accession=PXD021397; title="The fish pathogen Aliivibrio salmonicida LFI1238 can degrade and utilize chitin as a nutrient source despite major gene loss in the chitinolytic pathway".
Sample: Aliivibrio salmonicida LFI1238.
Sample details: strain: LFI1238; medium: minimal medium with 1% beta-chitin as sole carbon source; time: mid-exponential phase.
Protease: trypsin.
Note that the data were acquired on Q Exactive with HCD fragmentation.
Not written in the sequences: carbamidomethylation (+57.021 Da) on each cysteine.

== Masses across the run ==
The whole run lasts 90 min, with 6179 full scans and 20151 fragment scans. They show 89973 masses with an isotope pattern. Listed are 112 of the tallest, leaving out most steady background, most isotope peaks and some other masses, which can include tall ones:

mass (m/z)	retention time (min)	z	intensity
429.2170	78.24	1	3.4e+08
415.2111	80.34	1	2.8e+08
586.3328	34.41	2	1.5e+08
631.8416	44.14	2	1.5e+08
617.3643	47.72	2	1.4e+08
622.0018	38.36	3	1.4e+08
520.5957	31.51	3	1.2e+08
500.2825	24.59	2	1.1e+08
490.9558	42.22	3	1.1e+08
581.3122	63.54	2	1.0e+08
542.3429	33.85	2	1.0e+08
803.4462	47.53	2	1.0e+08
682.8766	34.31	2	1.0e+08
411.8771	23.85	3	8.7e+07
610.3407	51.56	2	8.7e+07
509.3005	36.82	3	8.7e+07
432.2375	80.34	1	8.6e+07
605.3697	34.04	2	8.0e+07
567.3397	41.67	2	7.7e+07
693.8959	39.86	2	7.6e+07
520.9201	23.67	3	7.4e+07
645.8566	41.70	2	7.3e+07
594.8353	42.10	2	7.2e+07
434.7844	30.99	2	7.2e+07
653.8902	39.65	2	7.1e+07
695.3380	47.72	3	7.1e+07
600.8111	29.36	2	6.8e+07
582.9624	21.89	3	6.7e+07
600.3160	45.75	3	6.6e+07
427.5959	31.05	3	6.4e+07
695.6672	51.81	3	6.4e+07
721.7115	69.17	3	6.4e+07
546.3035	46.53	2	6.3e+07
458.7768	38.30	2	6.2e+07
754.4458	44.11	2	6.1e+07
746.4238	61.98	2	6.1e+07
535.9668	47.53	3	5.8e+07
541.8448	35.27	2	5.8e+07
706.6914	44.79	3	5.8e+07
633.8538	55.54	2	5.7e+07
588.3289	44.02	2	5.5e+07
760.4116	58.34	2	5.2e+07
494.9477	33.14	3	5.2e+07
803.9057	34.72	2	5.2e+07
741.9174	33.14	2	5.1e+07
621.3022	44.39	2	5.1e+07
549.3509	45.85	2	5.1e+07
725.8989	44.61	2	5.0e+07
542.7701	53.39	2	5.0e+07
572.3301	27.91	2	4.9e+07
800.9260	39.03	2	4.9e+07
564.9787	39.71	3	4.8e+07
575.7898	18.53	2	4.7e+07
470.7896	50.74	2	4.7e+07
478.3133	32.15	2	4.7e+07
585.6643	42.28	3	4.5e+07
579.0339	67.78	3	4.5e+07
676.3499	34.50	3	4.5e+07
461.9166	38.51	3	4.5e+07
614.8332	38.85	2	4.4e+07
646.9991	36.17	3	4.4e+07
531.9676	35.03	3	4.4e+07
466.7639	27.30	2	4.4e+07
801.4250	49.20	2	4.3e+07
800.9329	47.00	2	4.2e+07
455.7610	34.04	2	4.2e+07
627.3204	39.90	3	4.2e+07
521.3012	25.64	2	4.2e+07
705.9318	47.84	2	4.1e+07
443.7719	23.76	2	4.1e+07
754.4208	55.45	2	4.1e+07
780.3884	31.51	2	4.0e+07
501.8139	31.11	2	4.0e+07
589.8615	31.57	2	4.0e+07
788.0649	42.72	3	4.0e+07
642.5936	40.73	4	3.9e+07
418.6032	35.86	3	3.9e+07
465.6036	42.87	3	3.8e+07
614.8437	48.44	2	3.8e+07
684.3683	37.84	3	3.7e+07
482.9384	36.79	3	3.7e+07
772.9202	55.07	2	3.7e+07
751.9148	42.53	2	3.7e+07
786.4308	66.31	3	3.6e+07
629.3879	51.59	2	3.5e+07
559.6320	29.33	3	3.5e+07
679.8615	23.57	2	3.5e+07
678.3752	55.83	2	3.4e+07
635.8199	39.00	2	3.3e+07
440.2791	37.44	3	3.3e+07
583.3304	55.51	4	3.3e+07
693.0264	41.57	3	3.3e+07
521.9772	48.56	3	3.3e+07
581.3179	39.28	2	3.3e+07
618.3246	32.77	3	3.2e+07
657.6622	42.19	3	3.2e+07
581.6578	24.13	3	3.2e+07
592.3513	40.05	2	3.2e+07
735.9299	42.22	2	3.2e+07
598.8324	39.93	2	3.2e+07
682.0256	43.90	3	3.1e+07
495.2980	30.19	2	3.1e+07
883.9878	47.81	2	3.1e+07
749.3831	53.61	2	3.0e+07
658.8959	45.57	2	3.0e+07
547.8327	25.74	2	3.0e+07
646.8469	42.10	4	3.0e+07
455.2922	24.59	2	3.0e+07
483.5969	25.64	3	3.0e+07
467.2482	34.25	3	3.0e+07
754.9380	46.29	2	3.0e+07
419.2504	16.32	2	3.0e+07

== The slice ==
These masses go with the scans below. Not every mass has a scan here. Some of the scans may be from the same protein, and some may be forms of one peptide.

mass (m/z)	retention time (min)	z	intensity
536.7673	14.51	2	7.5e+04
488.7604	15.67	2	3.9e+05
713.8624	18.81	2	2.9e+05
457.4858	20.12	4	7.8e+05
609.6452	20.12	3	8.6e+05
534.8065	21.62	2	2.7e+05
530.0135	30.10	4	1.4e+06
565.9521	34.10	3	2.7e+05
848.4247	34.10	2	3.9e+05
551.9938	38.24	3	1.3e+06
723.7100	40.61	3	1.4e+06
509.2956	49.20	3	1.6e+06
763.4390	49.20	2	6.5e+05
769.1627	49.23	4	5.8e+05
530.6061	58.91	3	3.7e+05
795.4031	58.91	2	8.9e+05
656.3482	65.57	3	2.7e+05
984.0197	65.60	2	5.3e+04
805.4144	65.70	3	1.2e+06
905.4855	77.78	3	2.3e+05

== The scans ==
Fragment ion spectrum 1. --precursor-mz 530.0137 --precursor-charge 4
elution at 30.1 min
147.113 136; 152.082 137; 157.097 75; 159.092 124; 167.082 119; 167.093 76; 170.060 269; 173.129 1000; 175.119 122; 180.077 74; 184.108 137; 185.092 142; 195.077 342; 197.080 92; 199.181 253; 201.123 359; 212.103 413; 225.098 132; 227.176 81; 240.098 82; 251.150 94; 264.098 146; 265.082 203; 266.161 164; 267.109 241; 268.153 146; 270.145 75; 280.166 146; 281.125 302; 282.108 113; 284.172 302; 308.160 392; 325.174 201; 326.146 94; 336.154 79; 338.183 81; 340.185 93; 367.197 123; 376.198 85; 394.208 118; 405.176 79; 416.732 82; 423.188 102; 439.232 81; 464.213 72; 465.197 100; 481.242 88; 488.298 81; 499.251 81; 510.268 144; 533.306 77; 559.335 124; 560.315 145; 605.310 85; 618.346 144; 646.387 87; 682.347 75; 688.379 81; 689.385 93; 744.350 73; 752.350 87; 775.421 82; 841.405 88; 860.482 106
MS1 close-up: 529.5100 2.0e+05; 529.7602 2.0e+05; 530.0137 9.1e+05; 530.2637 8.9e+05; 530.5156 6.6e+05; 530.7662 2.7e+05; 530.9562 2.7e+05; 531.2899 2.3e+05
What it could be: no reliable match
Some peaks fit a peptide that may have been co-isolated: RLAFAEQGIEELSK, 3+, precursor 530.96. Ions: y(1) 147.113, b(4) 488.298, b(5) 559.335, y(5) 605.310, b(6) 688.379, y(7) 775.421

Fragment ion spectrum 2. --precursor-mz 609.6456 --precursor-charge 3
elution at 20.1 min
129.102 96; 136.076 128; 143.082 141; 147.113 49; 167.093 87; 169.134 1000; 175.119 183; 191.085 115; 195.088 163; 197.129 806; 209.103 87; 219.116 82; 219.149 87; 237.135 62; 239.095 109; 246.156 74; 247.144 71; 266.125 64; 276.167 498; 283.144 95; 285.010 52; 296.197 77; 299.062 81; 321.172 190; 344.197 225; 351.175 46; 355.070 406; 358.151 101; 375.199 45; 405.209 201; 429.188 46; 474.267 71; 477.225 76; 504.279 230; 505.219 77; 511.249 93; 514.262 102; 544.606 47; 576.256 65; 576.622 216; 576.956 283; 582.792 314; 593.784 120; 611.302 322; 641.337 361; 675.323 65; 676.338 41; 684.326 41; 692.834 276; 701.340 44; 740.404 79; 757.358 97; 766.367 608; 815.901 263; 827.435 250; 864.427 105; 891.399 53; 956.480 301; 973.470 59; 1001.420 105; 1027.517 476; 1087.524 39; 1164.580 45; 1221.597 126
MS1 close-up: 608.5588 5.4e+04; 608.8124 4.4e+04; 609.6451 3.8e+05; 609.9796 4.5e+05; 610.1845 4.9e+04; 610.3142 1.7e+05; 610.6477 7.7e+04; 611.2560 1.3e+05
What it could be:
1) VPVFYGHAESVHVETR - 0.99
Protein: Aspartate-semialdehyde dehydrogenase (asd, B6EIW4)
Fragment matches:
136.076: immonium Y
167.093: int. GH-CO
169.134: a(2)
175.119: y(1)
195.088: int. GH
197.129: b(2)
209.103: int. HA
219.149: int. VF-CO
237.135: int. VH
247.144: int. VF
266.125: int. GHA
276.167: y(2)
296.197: b(3)
321.172: y(5)^2
344.197: int. PVF
358.151: int. YGH
405.209: y(3)
429.188: int. YGHA
504.279: y(4)
505.219: int. FYGH
511.249: y(13)^3
514.262: y(9)^2
576.622: y(15)^3
576.956: y(15)^3 iso1
582.792: y(10)^2
611.302: y(11)^2
641.337: y(5)
684.326: y(12)-NH3^2
692.834: y(12)^2
701.340: int. PVFYGH
740.404: y(6)
757.358: y(13)-H2O^2
766.367: y(13)^2
815.901: y(14)^2
827.435: y(7)
864.427: y(15)^2
956.480: y(8)
1027.517: y(9)
1087.524: b(10)
1164.580: y(10)
1221.597: y(11)

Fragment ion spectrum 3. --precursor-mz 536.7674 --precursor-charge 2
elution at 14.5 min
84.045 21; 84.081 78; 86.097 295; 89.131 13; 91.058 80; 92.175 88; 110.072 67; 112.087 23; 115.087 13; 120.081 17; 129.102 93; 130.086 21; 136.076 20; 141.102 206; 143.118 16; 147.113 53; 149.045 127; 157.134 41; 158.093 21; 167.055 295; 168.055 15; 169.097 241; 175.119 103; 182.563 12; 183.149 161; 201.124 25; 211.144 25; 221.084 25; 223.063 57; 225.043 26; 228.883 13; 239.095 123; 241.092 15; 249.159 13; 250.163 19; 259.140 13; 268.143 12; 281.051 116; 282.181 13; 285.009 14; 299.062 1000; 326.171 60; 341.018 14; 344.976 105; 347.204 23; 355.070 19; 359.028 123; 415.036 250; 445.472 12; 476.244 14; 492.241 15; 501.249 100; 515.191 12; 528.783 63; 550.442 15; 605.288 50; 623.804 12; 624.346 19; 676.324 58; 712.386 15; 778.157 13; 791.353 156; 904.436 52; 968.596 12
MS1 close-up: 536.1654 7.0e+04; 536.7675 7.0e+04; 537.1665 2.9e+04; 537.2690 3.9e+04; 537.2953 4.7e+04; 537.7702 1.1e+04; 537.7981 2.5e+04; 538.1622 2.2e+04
What it could be:
1) APIDAEEATR - 0.99
Protein: Aspartate-semialdehyde dehydrogenase (asd, B6EIW4)
Fragment matches:
84.045: immonium E-H2O
86.097: immonium L/I
112.087: immonium R-NH3
141.102: a(2)
158.093: y(1)-NH3
169.097: b(2)
175.119: y(1)
259.140: y(2)-NH3
282.181: b(3)
326.171: int. PID
347.204: y(3)
476.244: y(4)
492.241: y(9)-H2O^2
501.249: y(9)^2
605.288: y(5)
676.324: y(6)
791.353: y(7)
904.436: y(8)

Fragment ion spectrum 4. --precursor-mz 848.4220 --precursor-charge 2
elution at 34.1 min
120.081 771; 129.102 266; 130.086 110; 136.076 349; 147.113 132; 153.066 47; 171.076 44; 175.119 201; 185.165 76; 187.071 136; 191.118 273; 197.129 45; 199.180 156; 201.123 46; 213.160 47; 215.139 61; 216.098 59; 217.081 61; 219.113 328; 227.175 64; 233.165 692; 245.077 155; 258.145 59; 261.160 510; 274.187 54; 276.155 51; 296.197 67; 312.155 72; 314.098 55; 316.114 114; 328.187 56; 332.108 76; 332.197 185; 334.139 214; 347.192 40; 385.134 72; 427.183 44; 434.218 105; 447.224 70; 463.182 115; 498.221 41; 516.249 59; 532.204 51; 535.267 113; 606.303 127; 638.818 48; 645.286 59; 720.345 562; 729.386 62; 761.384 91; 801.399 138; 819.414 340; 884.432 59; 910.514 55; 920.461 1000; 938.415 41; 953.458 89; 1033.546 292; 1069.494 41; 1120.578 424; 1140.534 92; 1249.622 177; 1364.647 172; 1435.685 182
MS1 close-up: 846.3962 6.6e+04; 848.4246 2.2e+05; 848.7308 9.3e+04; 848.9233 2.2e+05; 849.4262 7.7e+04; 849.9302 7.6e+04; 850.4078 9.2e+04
What it could be:
1) IFADESITVNATCVR - 0.99
Protein: Aspartate-semialdehyde dehydrogenase (asd, B6EIW4)
Fragment matches:
120.081: immonium F
175.119: y(1)
187.071: int. AD
191.118: int. FA-CO
197.129: int. IT-H2O
201.123: int. SI
215.139: int. IT
217.081: int. ES
219.113: int. FA
233.165: a(2)
245.077: int. DE
261.160: b(2)
274.187: y(2)
314.098: int. DES-H2O
316.114: int. ADE
332.108: int. DES
332.197: b(3)
334.139: int. FAD
434.218: y(3)
447.224: b(4)
463.182: int. FADE
535.267: y(4)
606.303: y(5)
645.286: b(6)-H2O
720.345: y(6)
801.399: y(7)-H2O
819.414: y(7)
920.461: y(8)
1033.546: y(9)
1120.578: y(10)
1249.622: y(11)
1364.647: y(12)
1435.685: y(13)

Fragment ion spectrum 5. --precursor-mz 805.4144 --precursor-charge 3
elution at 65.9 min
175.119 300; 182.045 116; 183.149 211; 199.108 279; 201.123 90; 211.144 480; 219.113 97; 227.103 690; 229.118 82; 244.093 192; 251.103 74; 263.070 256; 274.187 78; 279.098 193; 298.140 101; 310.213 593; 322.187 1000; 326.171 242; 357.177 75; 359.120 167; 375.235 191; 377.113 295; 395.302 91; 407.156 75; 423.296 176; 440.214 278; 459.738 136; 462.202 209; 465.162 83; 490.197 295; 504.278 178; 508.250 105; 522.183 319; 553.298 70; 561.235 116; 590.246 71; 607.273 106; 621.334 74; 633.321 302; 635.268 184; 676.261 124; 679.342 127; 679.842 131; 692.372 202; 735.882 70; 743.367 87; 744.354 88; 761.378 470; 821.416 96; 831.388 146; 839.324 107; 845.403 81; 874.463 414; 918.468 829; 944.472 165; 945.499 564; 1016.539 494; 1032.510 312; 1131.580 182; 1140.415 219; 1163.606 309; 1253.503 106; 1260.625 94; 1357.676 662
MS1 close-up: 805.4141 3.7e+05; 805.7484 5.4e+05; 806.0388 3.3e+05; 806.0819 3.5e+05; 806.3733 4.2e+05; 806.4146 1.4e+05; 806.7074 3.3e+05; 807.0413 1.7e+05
What it could be:
1) YDQDIPLVIPEVNPEALADFR - 0.99
Protein: Aspartate-semialdehyde dehydrogenase (asd, B6EIW4)
Fragment matches:
175.119: y(1)
219.113: y(3)^2
251.103: a(2)
279.098: b(2)
298.140: int. PEA
310.213: int. PLV
322.187: y(2)
326.171: int. DIP
357.177: int. QDI
359.120: int. DQD
407.156: b(3)
423.296: int. IPLV
440.214: int. PEVN
459.738: y(8)^2
508.250: y(4)
522.183: b(4)
607.273: a(5)
621.334: y(5)
635.268: b(5)
679.342: y(12)^2
679.842: y(12)^2 iso1
692.372: y(6)
735.882: y(13)^2
821.416: y(7)
845.403: b(7)
918.468: y(8)
944.472: b(8)
1032.510: y(9)
1131.580: y(10)
1260.625: y(11)
1357.676: y(12)
Likely also present: DM[+15.9949]NIADYDADLFAAIQEETVR, 3+, precursor 806.04. Ions: b(2) 263.070, y(2) 274.187, y(3) 375.235, b(3) 377.113, b(4) 490.197, y(4) 504.278, b(5) 561.235, y(5) 633.321, b(6) 676.261, y(6) 761.378, b(7) 839.324, y(7) 874.463, y(8) 945.499, y(9) 1016.539, b(10) 1140.415, y(10) 1163.606, b(11) 1253.503

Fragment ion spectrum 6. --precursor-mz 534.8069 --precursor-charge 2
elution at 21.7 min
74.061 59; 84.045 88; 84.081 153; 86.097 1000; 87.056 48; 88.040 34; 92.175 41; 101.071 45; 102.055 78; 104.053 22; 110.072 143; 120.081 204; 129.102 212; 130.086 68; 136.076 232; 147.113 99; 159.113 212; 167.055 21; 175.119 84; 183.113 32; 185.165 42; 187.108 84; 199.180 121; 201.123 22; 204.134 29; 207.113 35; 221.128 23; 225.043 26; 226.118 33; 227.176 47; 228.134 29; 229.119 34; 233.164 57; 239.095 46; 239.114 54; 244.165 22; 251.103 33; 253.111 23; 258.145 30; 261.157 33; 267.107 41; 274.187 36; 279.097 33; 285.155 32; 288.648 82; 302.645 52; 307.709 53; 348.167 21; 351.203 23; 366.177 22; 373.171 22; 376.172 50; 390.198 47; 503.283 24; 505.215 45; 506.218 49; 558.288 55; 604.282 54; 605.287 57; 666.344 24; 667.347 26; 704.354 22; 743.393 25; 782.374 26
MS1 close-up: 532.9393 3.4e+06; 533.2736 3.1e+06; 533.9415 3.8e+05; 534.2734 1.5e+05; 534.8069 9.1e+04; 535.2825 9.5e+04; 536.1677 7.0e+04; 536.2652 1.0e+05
What it could be:
1) LLNGLPAENK - 0.99
Protein: Aspartate-semialdehyde dehydrogenase (asd, B6EIW4)
Fragment matches:
84.045: immonium E-H2O
84.081: immonium K-NH3
86.097: immonium L/I
87.056: immonium N
102.055: immonium E
129.102: y(1)-H2O
130.086: y(1)-NH3
147.113: y(1)
199.180: a(2)
227.176: b(2)
261.157: y(2)
285.155: int. LNG
373.171: y(3)-NH3
390.198: y(3)
558.288: y(5)

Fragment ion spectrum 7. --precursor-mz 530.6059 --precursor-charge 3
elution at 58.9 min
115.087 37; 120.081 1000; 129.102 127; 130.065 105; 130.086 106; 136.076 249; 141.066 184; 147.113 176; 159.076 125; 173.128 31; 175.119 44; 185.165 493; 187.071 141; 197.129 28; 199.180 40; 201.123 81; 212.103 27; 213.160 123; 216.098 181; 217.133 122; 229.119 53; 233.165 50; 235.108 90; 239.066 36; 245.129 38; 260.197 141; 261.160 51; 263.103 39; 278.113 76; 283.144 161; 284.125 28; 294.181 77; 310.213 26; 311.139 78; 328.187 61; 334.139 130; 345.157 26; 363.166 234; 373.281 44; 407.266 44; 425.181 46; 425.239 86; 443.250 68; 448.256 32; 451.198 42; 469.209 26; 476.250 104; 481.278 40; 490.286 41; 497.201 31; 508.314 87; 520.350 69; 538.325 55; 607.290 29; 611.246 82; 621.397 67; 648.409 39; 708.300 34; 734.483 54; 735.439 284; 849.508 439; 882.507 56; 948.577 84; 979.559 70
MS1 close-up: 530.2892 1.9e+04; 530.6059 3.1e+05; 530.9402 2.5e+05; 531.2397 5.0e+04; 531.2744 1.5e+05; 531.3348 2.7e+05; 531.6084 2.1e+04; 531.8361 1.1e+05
What it could be:
1) ADFYNPFSQFIIK - 0.99
Protein: Membrane protein, related to K+ transport (VSAL_I0541, B6EMU7)
Fragment matches:
120.081: immonium F
129.102: y(1)-H2O
130.086: y(1)-NH3
136.076: immonium Y
147.113: y(1)
159.076: a(2)
187.071: b(2)
212.103: int. NP
216.098: int. SQ
217.133: int. PF-CO
233.165: int. FI-CO
235.108: int. FS
245.129: int. PF
260.197: y(2)
261.160: int. FI
263.103: int. DF
278.113: int. YN
283.144: int. FY-CO
311.139: int. FY
334.139: b(3)
345.157: int. FSQ-H2O
363.166: int. FSQ
373.281: y(3)
425.181: int. FYN
469.209: a(4)
476.250: int. SQFI
481.278: y(8)-H2O^2
490.286: y(8)^2
497.201: b(4)
520.350: y(4)
607.290: int. PFSQF
611.246: b(5)
648.409: y(5)
708.300: b(6)
735.439: y(6)
882.507: y(7)
979.559: y(8)
Likely also present: LVDILTLFK, 2+, precursor 531.33. Ions: b(2) 213.160, y(2) 294.181, b(3) 328.187, y(3) 407.266, y(4) 508.314, y(5) 621.397, y(6) 734.483, y(7) 849.508, y(8) 948.577

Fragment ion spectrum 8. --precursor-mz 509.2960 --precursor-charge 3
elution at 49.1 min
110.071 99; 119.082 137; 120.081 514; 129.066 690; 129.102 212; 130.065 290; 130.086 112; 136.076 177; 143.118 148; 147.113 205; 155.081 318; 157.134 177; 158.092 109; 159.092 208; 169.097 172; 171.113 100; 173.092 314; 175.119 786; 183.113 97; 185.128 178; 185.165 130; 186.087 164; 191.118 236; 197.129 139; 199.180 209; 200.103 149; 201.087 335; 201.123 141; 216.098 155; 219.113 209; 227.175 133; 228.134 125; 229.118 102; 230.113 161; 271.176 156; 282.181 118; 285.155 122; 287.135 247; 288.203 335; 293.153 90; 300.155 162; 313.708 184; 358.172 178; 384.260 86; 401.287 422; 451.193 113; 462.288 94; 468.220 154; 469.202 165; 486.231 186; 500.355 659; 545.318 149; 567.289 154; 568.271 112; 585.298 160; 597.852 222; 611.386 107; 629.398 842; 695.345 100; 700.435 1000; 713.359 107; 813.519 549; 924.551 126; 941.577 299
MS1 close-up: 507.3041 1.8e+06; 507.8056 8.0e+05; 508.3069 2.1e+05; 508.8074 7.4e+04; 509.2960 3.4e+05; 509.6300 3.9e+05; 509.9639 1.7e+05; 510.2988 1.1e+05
What it could be:
1) GAATNAVQIAEVLIR - 0.99
Protein: Aspartate-semialdehyde dehydrogenase (asd, B6EIW4)
Fragment matches:
129.066: b(2)
143.118: int. AV-CO
155.081: int. AT-H2O
157.134: int. IA-CO
158.092: y(1)-NH3
171.113: int. AV
173.092: int. AT
175.119: y(1)
185.128: int. IA
186.087: int. NA
199.180: int. LI-CO
200.103: b(3)
201.087: int. AE
201.123: int. EV-CO
216.098: int. TN
227.175: int. LI
228.134: int. VQ
229.118: int. EV
271.176: y(2)-NH3
285.155: int. NAV
287.135: int. ATN
288.203: y(2)
300.155: int. AEV
358.172: int. AATN
384.260: y(3)-NH3
401.287: y(3)
462.288: y(8)-H2O^2
468.220: b(6)-H2O
469.202: b(6)-NH3
486.231: b(6)
500.355: y(4)
567.289: b(7)-H2O
568.271: b(7)-NH3
585.298: b(7)
611.386: y(5)-H2O
629.398: y(5)
695.345: b(8)-H2O
700.435: y(6)
713.359: b(8)
813.519: y(7)
924.551: y(8)-NH3
941.577: y(8)

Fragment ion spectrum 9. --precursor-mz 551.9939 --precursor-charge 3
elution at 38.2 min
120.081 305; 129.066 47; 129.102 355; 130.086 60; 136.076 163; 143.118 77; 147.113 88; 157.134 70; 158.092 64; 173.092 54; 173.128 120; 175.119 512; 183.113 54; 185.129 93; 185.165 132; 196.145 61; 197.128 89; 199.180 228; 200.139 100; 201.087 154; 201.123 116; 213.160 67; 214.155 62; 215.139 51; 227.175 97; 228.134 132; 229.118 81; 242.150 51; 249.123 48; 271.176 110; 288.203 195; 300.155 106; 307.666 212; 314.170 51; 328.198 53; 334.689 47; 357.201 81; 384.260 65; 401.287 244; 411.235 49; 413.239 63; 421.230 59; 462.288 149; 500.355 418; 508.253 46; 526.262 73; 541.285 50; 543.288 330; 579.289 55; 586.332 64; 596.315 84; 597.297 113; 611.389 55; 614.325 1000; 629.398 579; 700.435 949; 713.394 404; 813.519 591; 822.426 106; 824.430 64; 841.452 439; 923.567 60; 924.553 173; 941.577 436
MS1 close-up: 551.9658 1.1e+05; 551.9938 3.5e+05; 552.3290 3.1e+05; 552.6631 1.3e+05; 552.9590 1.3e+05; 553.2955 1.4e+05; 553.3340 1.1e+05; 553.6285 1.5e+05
Against scan 8, the neutral mass is about 128.09 Da heavier. Shared peaks include scan 8's y(1), y(2), y(3), y(4), y(5), y(6), y(7) and y(8). Shifted by that mass: scan 8's b(3) to 328.198 (b(4) here), b(6) to 614.325 (b(7) here), b(7) to 713.394 (b(8) here), b(8) to 841.452 (b(9) here).
What it could be:
1) KGAATNAVQIAEVLIR - 0.99
Protein: Aspartate-semialdehyde dehydrogenase (asd, B6EIW4)
Fragment matches:
120.081: b(3)-H2O^2
129.066: int. GA
157.134: int. IA-CO
158.092: y(1)-NH3
173.092: int. AT
175.119: y(1)
185.129: int. IA
185.165: int. VL-CO
199.180: int. LI-CO
200.139: int. VQ-CO
201.087: int. AE
201.123: int. EV-CO
213.160: int. VL
214.155: int. QI-CO
227.175: int. LI
228.134: int. VQ
229.118: int. EV
242.150: int. QI
271.176: y(2)-NH3
288.203: y(2)
300.155: int. AEV
307.666: b(7)^2
314.170: int. IAE
328.198: b(4)
357.201: b(8)^2
384.260: y(3)-NH3
401.287: y(3)
411.235: b(5)-H2O
413.239: int. IAEV
421.230: b(9)^2
462.288: y(8)-H2O^2
500.355: y(4)
526.262: b(6)-NH3
543.288: b(6)
586.332: a(7)
596.315: b(7)-H2O
597.297: b(7)-NH3
611.389: y(5)-H2O
614.325: b(7)
629.398: y(5)
700.435: y(6)
713.394: b(8)
813.519: y(7)
824.430: b(9)-NH3
841.452: b(9)
923.567: y(8)-H2O
924.553: y(8)-NH3
941.577: y(8)

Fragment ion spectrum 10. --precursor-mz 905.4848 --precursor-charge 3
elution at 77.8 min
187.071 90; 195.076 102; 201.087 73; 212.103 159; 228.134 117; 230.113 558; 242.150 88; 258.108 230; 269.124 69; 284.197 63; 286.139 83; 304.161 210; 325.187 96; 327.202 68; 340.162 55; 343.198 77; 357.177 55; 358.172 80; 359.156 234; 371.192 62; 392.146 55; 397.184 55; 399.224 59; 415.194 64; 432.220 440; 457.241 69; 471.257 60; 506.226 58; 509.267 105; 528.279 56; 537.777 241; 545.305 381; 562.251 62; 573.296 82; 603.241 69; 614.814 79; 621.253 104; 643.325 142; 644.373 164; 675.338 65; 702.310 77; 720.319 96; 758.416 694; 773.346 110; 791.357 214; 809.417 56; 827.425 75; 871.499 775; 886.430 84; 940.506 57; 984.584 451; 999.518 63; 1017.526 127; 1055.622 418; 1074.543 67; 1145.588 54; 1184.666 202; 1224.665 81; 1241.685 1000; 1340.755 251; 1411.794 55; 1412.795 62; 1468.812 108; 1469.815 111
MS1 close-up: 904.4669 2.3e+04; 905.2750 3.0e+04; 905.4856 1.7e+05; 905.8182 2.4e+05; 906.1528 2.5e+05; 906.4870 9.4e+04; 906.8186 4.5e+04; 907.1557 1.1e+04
What it could be:
1) TQEFDVAILGATGAVGEAIINVLQER - 0.99
Protein: Aspartate-semialdehyde dehydrogenase (asd, B6EIW4)
Fragment matches:
187.071: int. GE
201.087: int. EA
212.103: b(2)-H2O
228.134: int. IN
230.113: b(2)
242.150: int. LQ
258.108: int. QE
284.197: int. VAI
286.139: int. DVA
304.161: y(2)
327.202: int. INV
343.198: int. LGAT
357.177: int. AVGE
359.156: b(3)
371.192: int. LQE
392.146: int. EFD
399.224: int. DVAI
415.194: y(3)-NH3
432.220: y(3)
506.226: b(4)
528.279: y(4)-NH3
545.305: y(4)
603.241: b(5)-H2O
621.253: b(5)
644.373: y(5)
702.310: b(6)-H2O
720.319: b(6)
758.416: y(6)
773.346: b(7)-H2O
791.357: b(7)
871.499: y(7)
886.430: b(8)-H2O
984.584: y(8)
999.518: b(9)-H2O
1017.526: b(9)
1055.622: y(9)
1074.543: b(10)
1145.588: b(11)
1184.666: y(10)
1224.665: y(11)-NH3
1241.685: y(11)
1340.755: y(12)
1411.794: y(13)
1412.795: y(13) iso1
1468.812: y(14)
1469.815: y(14) iso1

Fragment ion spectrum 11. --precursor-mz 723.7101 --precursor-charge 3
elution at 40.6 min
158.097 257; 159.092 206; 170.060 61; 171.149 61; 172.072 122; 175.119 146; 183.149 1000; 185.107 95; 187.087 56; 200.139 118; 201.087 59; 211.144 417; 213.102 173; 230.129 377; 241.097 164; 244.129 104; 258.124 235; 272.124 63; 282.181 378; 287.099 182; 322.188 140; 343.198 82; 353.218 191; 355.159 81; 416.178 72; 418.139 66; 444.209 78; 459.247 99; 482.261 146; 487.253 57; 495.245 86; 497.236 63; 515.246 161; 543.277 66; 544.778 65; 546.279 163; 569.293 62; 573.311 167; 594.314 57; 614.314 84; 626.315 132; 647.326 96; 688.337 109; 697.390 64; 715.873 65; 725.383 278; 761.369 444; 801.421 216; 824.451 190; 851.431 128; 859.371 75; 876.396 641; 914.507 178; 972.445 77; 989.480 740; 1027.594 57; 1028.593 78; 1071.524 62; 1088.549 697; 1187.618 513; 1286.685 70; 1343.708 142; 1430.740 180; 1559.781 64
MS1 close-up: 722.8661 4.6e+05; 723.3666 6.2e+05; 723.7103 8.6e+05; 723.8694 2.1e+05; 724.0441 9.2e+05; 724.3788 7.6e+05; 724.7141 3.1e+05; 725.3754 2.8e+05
What it could be:
1) WAPIAAESGVVVIDNTSHFR - 0.99
Protein: Aspartate-semialdehyde dehydrogenase (asd, B6EIW4)
Fragment matches:
159.092: immonium W
175.119: y(1)
183.149: int. PI-CO
201.087: int. AE
211.144: int. PI
230.129: y(3)^2
244.129: int. SGV
258.124: b(2)
272.124: int. AAE
282.181: int. API
322.188: y(2)
343.198: int. SGVV
353.218: int. APIA
444.209: int. IDNT
459.247: y(3)
482.261: int. PIAAE
495.245: y(8)^2
544.778: y(9)^2
546.279: y(4)
569.293: int. PIAAES
594.314: y(10)^2
647.326: y(5)
715.873: y(13)^2
761.369: y(6)
851.431: y(16)^2
859.371: y(7)-NH3
876.396: y(7)
989.480: y(8)
1071.524: y(9)-NH3
1088.549: y(9)
1187.618: y(10)
1286.685: y(11)
1343.708: y(12)
1430.740: y(13)
1559.781: y(14)
Likely also present: NGDMLILDAVNNR, 2+, precursor 722.86. Ions: b(2) 172.072, b(3) 287.099, b(4) 418.139, y(5) 573.311, y(6) 688.337, y(7) 801.421, y(8) 914.507, y(9) 1027.594

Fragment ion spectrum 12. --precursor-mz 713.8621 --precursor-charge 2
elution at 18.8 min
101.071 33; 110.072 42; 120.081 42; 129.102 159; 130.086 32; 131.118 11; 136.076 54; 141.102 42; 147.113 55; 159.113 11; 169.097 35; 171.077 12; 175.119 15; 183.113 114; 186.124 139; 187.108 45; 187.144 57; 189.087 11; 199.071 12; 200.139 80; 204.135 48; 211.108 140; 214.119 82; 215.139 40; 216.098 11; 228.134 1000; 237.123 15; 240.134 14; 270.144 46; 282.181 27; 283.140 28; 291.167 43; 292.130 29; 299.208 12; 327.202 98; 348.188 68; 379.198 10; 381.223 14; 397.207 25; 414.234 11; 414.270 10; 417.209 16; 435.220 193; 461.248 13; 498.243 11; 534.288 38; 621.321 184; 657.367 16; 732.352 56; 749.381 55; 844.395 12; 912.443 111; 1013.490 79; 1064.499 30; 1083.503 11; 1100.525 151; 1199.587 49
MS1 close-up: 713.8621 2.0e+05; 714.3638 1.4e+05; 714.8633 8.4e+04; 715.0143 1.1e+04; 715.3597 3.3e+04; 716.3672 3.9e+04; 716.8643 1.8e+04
What it could be:
1) INVSTYQSVSGSGK - 0.99
Protein: Aspartate-semialdehyde dehydrogenase (asd, B6EIW4)
Fragment matches:
101.071: immonium Q
129.102: y(1)-H2O
130.086: y(1)-NH3
136.076: immonium Y
147.113: y(1)
171.077: int. ST-H2O
186.124: y(2)-H2O
187.108: y(2)-NH3
189.087: int. ST
200.139: a(2)
204.135: y(2)
211.108: b(2)-NH3
214.119: int. NV
216.098: int. QS
228.134: b(2)
291.167: y(3)
292.130: int. YQ
299.208: a(3)
327.202: b(3)
348.188: y(4)
397.207: b(4)-NH3
414.234: b(4)
417.209: y(5)-H2O
435.220: y(5)
498.243: y(10)-H2O^2
534.288: y(6)
621.321: y(7)
732.352: y(8)-NH3
749.381: y(8)
912.443: y(9)
1013.490: y(10)
1083.503: y(11)-NH3
1100.525: y(11)
1199.587: y(12)

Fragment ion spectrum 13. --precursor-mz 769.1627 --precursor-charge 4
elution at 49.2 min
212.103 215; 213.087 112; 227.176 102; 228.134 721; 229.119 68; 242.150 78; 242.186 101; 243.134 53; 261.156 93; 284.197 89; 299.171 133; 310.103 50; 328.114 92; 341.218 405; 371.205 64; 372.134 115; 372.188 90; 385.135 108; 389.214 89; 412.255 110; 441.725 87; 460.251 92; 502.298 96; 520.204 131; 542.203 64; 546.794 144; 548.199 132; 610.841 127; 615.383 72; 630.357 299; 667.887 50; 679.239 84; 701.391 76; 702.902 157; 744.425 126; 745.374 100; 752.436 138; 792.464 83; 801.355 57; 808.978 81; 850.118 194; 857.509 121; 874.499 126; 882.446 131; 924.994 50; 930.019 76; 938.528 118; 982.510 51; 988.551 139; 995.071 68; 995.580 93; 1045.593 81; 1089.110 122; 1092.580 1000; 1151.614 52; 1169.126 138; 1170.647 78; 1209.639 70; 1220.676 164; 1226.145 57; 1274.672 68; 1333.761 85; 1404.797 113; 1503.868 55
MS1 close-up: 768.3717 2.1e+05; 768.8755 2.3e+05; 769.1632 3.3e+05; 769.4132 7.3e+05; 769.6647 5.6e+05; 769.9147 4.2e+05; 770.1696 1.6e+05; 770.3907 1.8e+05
What it could be:
1) NIIANPNCSTIQMLVALKPIHDAVGIDR - 0.99
Protein: Aspartate-semialdehyde dehydrogenase (asd, B6EIW4)
Fragment matches:
212.103: int. NP
227.176: int. II
228.134: b(2)
229.119: int. ID
242.150: int. IQ
242.186: int. LK
284.197: int. LVA
299.171: int. IAN
341.218: b(3)
372.134: int. PNC
412.255: b(4)
441.725: y(8)^2
460.251: y(4)
546.794: y(10)^2
610.841: y(11)^2
630.357: y(6)
702.902: y(13)^2
752.436: y(14)^2
808.978: y(15)^2
850.118: y(23)^3
874.499: y(16)^2
882.446: y(8)
930.019: y(17)-NH3^2
938.528: y(17)^2
995.071: y(18)^2
995.580: y(18)^2 iso1
1045.593: y(19)^2
1089.110: y(20)^2
1092.580: y(10)
1169.126: y(21)^2
1220.676: y(11)
1226.145: y(22)^2
1274.672: y(23)^2
1333.761: y(12)
1404.797: y(13)
1503.868: y(14)

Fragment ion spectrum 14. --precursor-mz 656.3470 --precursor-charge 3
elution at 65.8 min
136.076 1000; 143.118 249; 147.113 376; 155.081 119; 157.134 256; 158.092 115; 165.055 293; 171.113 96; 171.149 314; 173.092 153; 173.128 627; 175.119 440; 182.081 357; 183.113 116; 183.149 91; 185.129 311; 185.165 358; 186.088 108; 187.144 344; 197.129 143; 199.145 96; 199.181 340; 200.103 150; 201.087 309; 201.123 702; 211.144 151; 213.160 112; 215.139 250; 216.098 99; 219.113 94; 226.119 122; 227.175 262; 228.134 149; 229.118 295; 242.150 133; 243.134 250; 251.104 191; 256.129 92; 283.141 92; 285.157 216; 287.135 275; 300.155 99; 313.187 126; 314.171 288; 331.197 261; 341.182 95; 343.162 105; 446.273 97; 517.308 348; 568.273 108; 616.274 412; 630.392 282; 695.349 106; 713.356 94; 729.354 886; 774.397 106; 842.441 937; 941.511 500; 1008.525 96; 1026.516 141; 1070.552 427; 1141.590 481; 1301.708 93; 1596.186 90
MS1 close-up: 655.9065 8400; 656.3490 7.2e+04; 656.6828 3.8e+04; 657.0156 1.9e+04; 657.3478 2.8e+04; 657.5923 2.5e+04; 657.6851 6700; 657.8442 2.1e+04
Compared with scan 8, this peptide measures about 441.15 Da heavier. The peaks in common include that scan's b(3) and b(8). Shifted by that mass: that scan's y(1) to 616.274 (y(4) here), y(2) to 729.354 (y(5) here), y(3) to 842.441 (y(6) here), y(4) to 941.511 (y(7) here), y(5) to 1070.552 (y(8) here).
What it could be:
1) GAATNAVQIAEVLIRDYY - 0.99
Protein: Aspartate-semialdehyde dehydrogenase (asd, B6EIW4)
Fragment matches:
136.076: immonium Y
182.081: y(1)
200.103: b(3)
283.141: b(4)-H2O
285.157: int. NAV
287.135: int. ATN
300.155: int. AEV
313.187: int. QIA
314.171: int. IAE
568.273: b(7)-NH3
616.274: y(4)
695.349: b(8)-H2O
713.356: b(8)
729.354: y(5)
842.441: y(6)
941.511: y(7)
1026.516: b(11)
1070.552: y(8)
1141.590: y(9)

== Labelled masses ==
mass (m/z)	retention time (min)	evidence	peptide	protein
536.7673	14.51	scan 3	APIDAEEATR	asd
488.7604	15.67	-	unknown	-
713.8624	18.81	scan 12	INVSTYQSVSGSGK	asd
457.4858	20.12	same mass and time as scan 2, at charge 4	VPVFYGHAESVHVETR	asd
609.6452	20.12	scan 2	VPVFYGHAESVHVETR	asd
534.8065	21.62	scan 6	LLNGLPAENK	asd
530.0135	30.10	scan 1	unknown	-
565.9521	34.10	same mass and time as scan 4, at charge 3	IFADESITVNATCVR	asd
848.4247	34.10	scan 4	IFADESITVNATCVR	asd
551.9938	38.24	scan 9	KGAATNAVQIAEVLIR	asd
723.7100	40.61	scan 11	WAPIAAESGVVVIDNTSHFR	asd
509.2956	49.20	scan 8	GAATNAVQIAEVLIR	asd
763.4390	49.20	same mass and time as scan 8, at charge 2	GAATNAVQIAEVLIR	asd
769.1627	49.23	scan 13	NIIANPNCSTIQMLVALKPIHDAVGIDR	asd
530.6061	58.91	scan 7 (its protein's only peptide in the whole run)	ADFYNPFSQFIIK	Membrane protein, related to K+ transport (B6EMU7) (rests on one peptide)
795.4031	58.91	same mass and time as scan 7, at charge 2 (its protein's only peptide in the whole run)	ADFYNPFSQFIIK	Membrane protein, related to K+ transport (B6EMU7) (rests on one peptide)
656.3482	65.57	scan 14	GAATNAVQIAEVLIRDYY	asd
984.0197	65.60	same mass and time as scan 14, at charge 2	GAATNAVQIAEVLIRDYY	asd
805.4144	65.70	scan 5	YDQDIPLVIPEVNPEALADFR	asd
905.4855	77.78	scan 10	TQEFDVAILGATGAVGEAIINVLQER	asd

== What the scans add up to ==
- Scans 2, 3, 4, 5, 6, 8, 9, 10, 11, 12, 13 and 14: 12 peptides of Aspartate-semialdehyde dehydrogenase (asd, B6EIW4). These scans cover residues 2-27, 82-122, 125-166, 179-188, 224-264 and 319-337 of its 337 residues.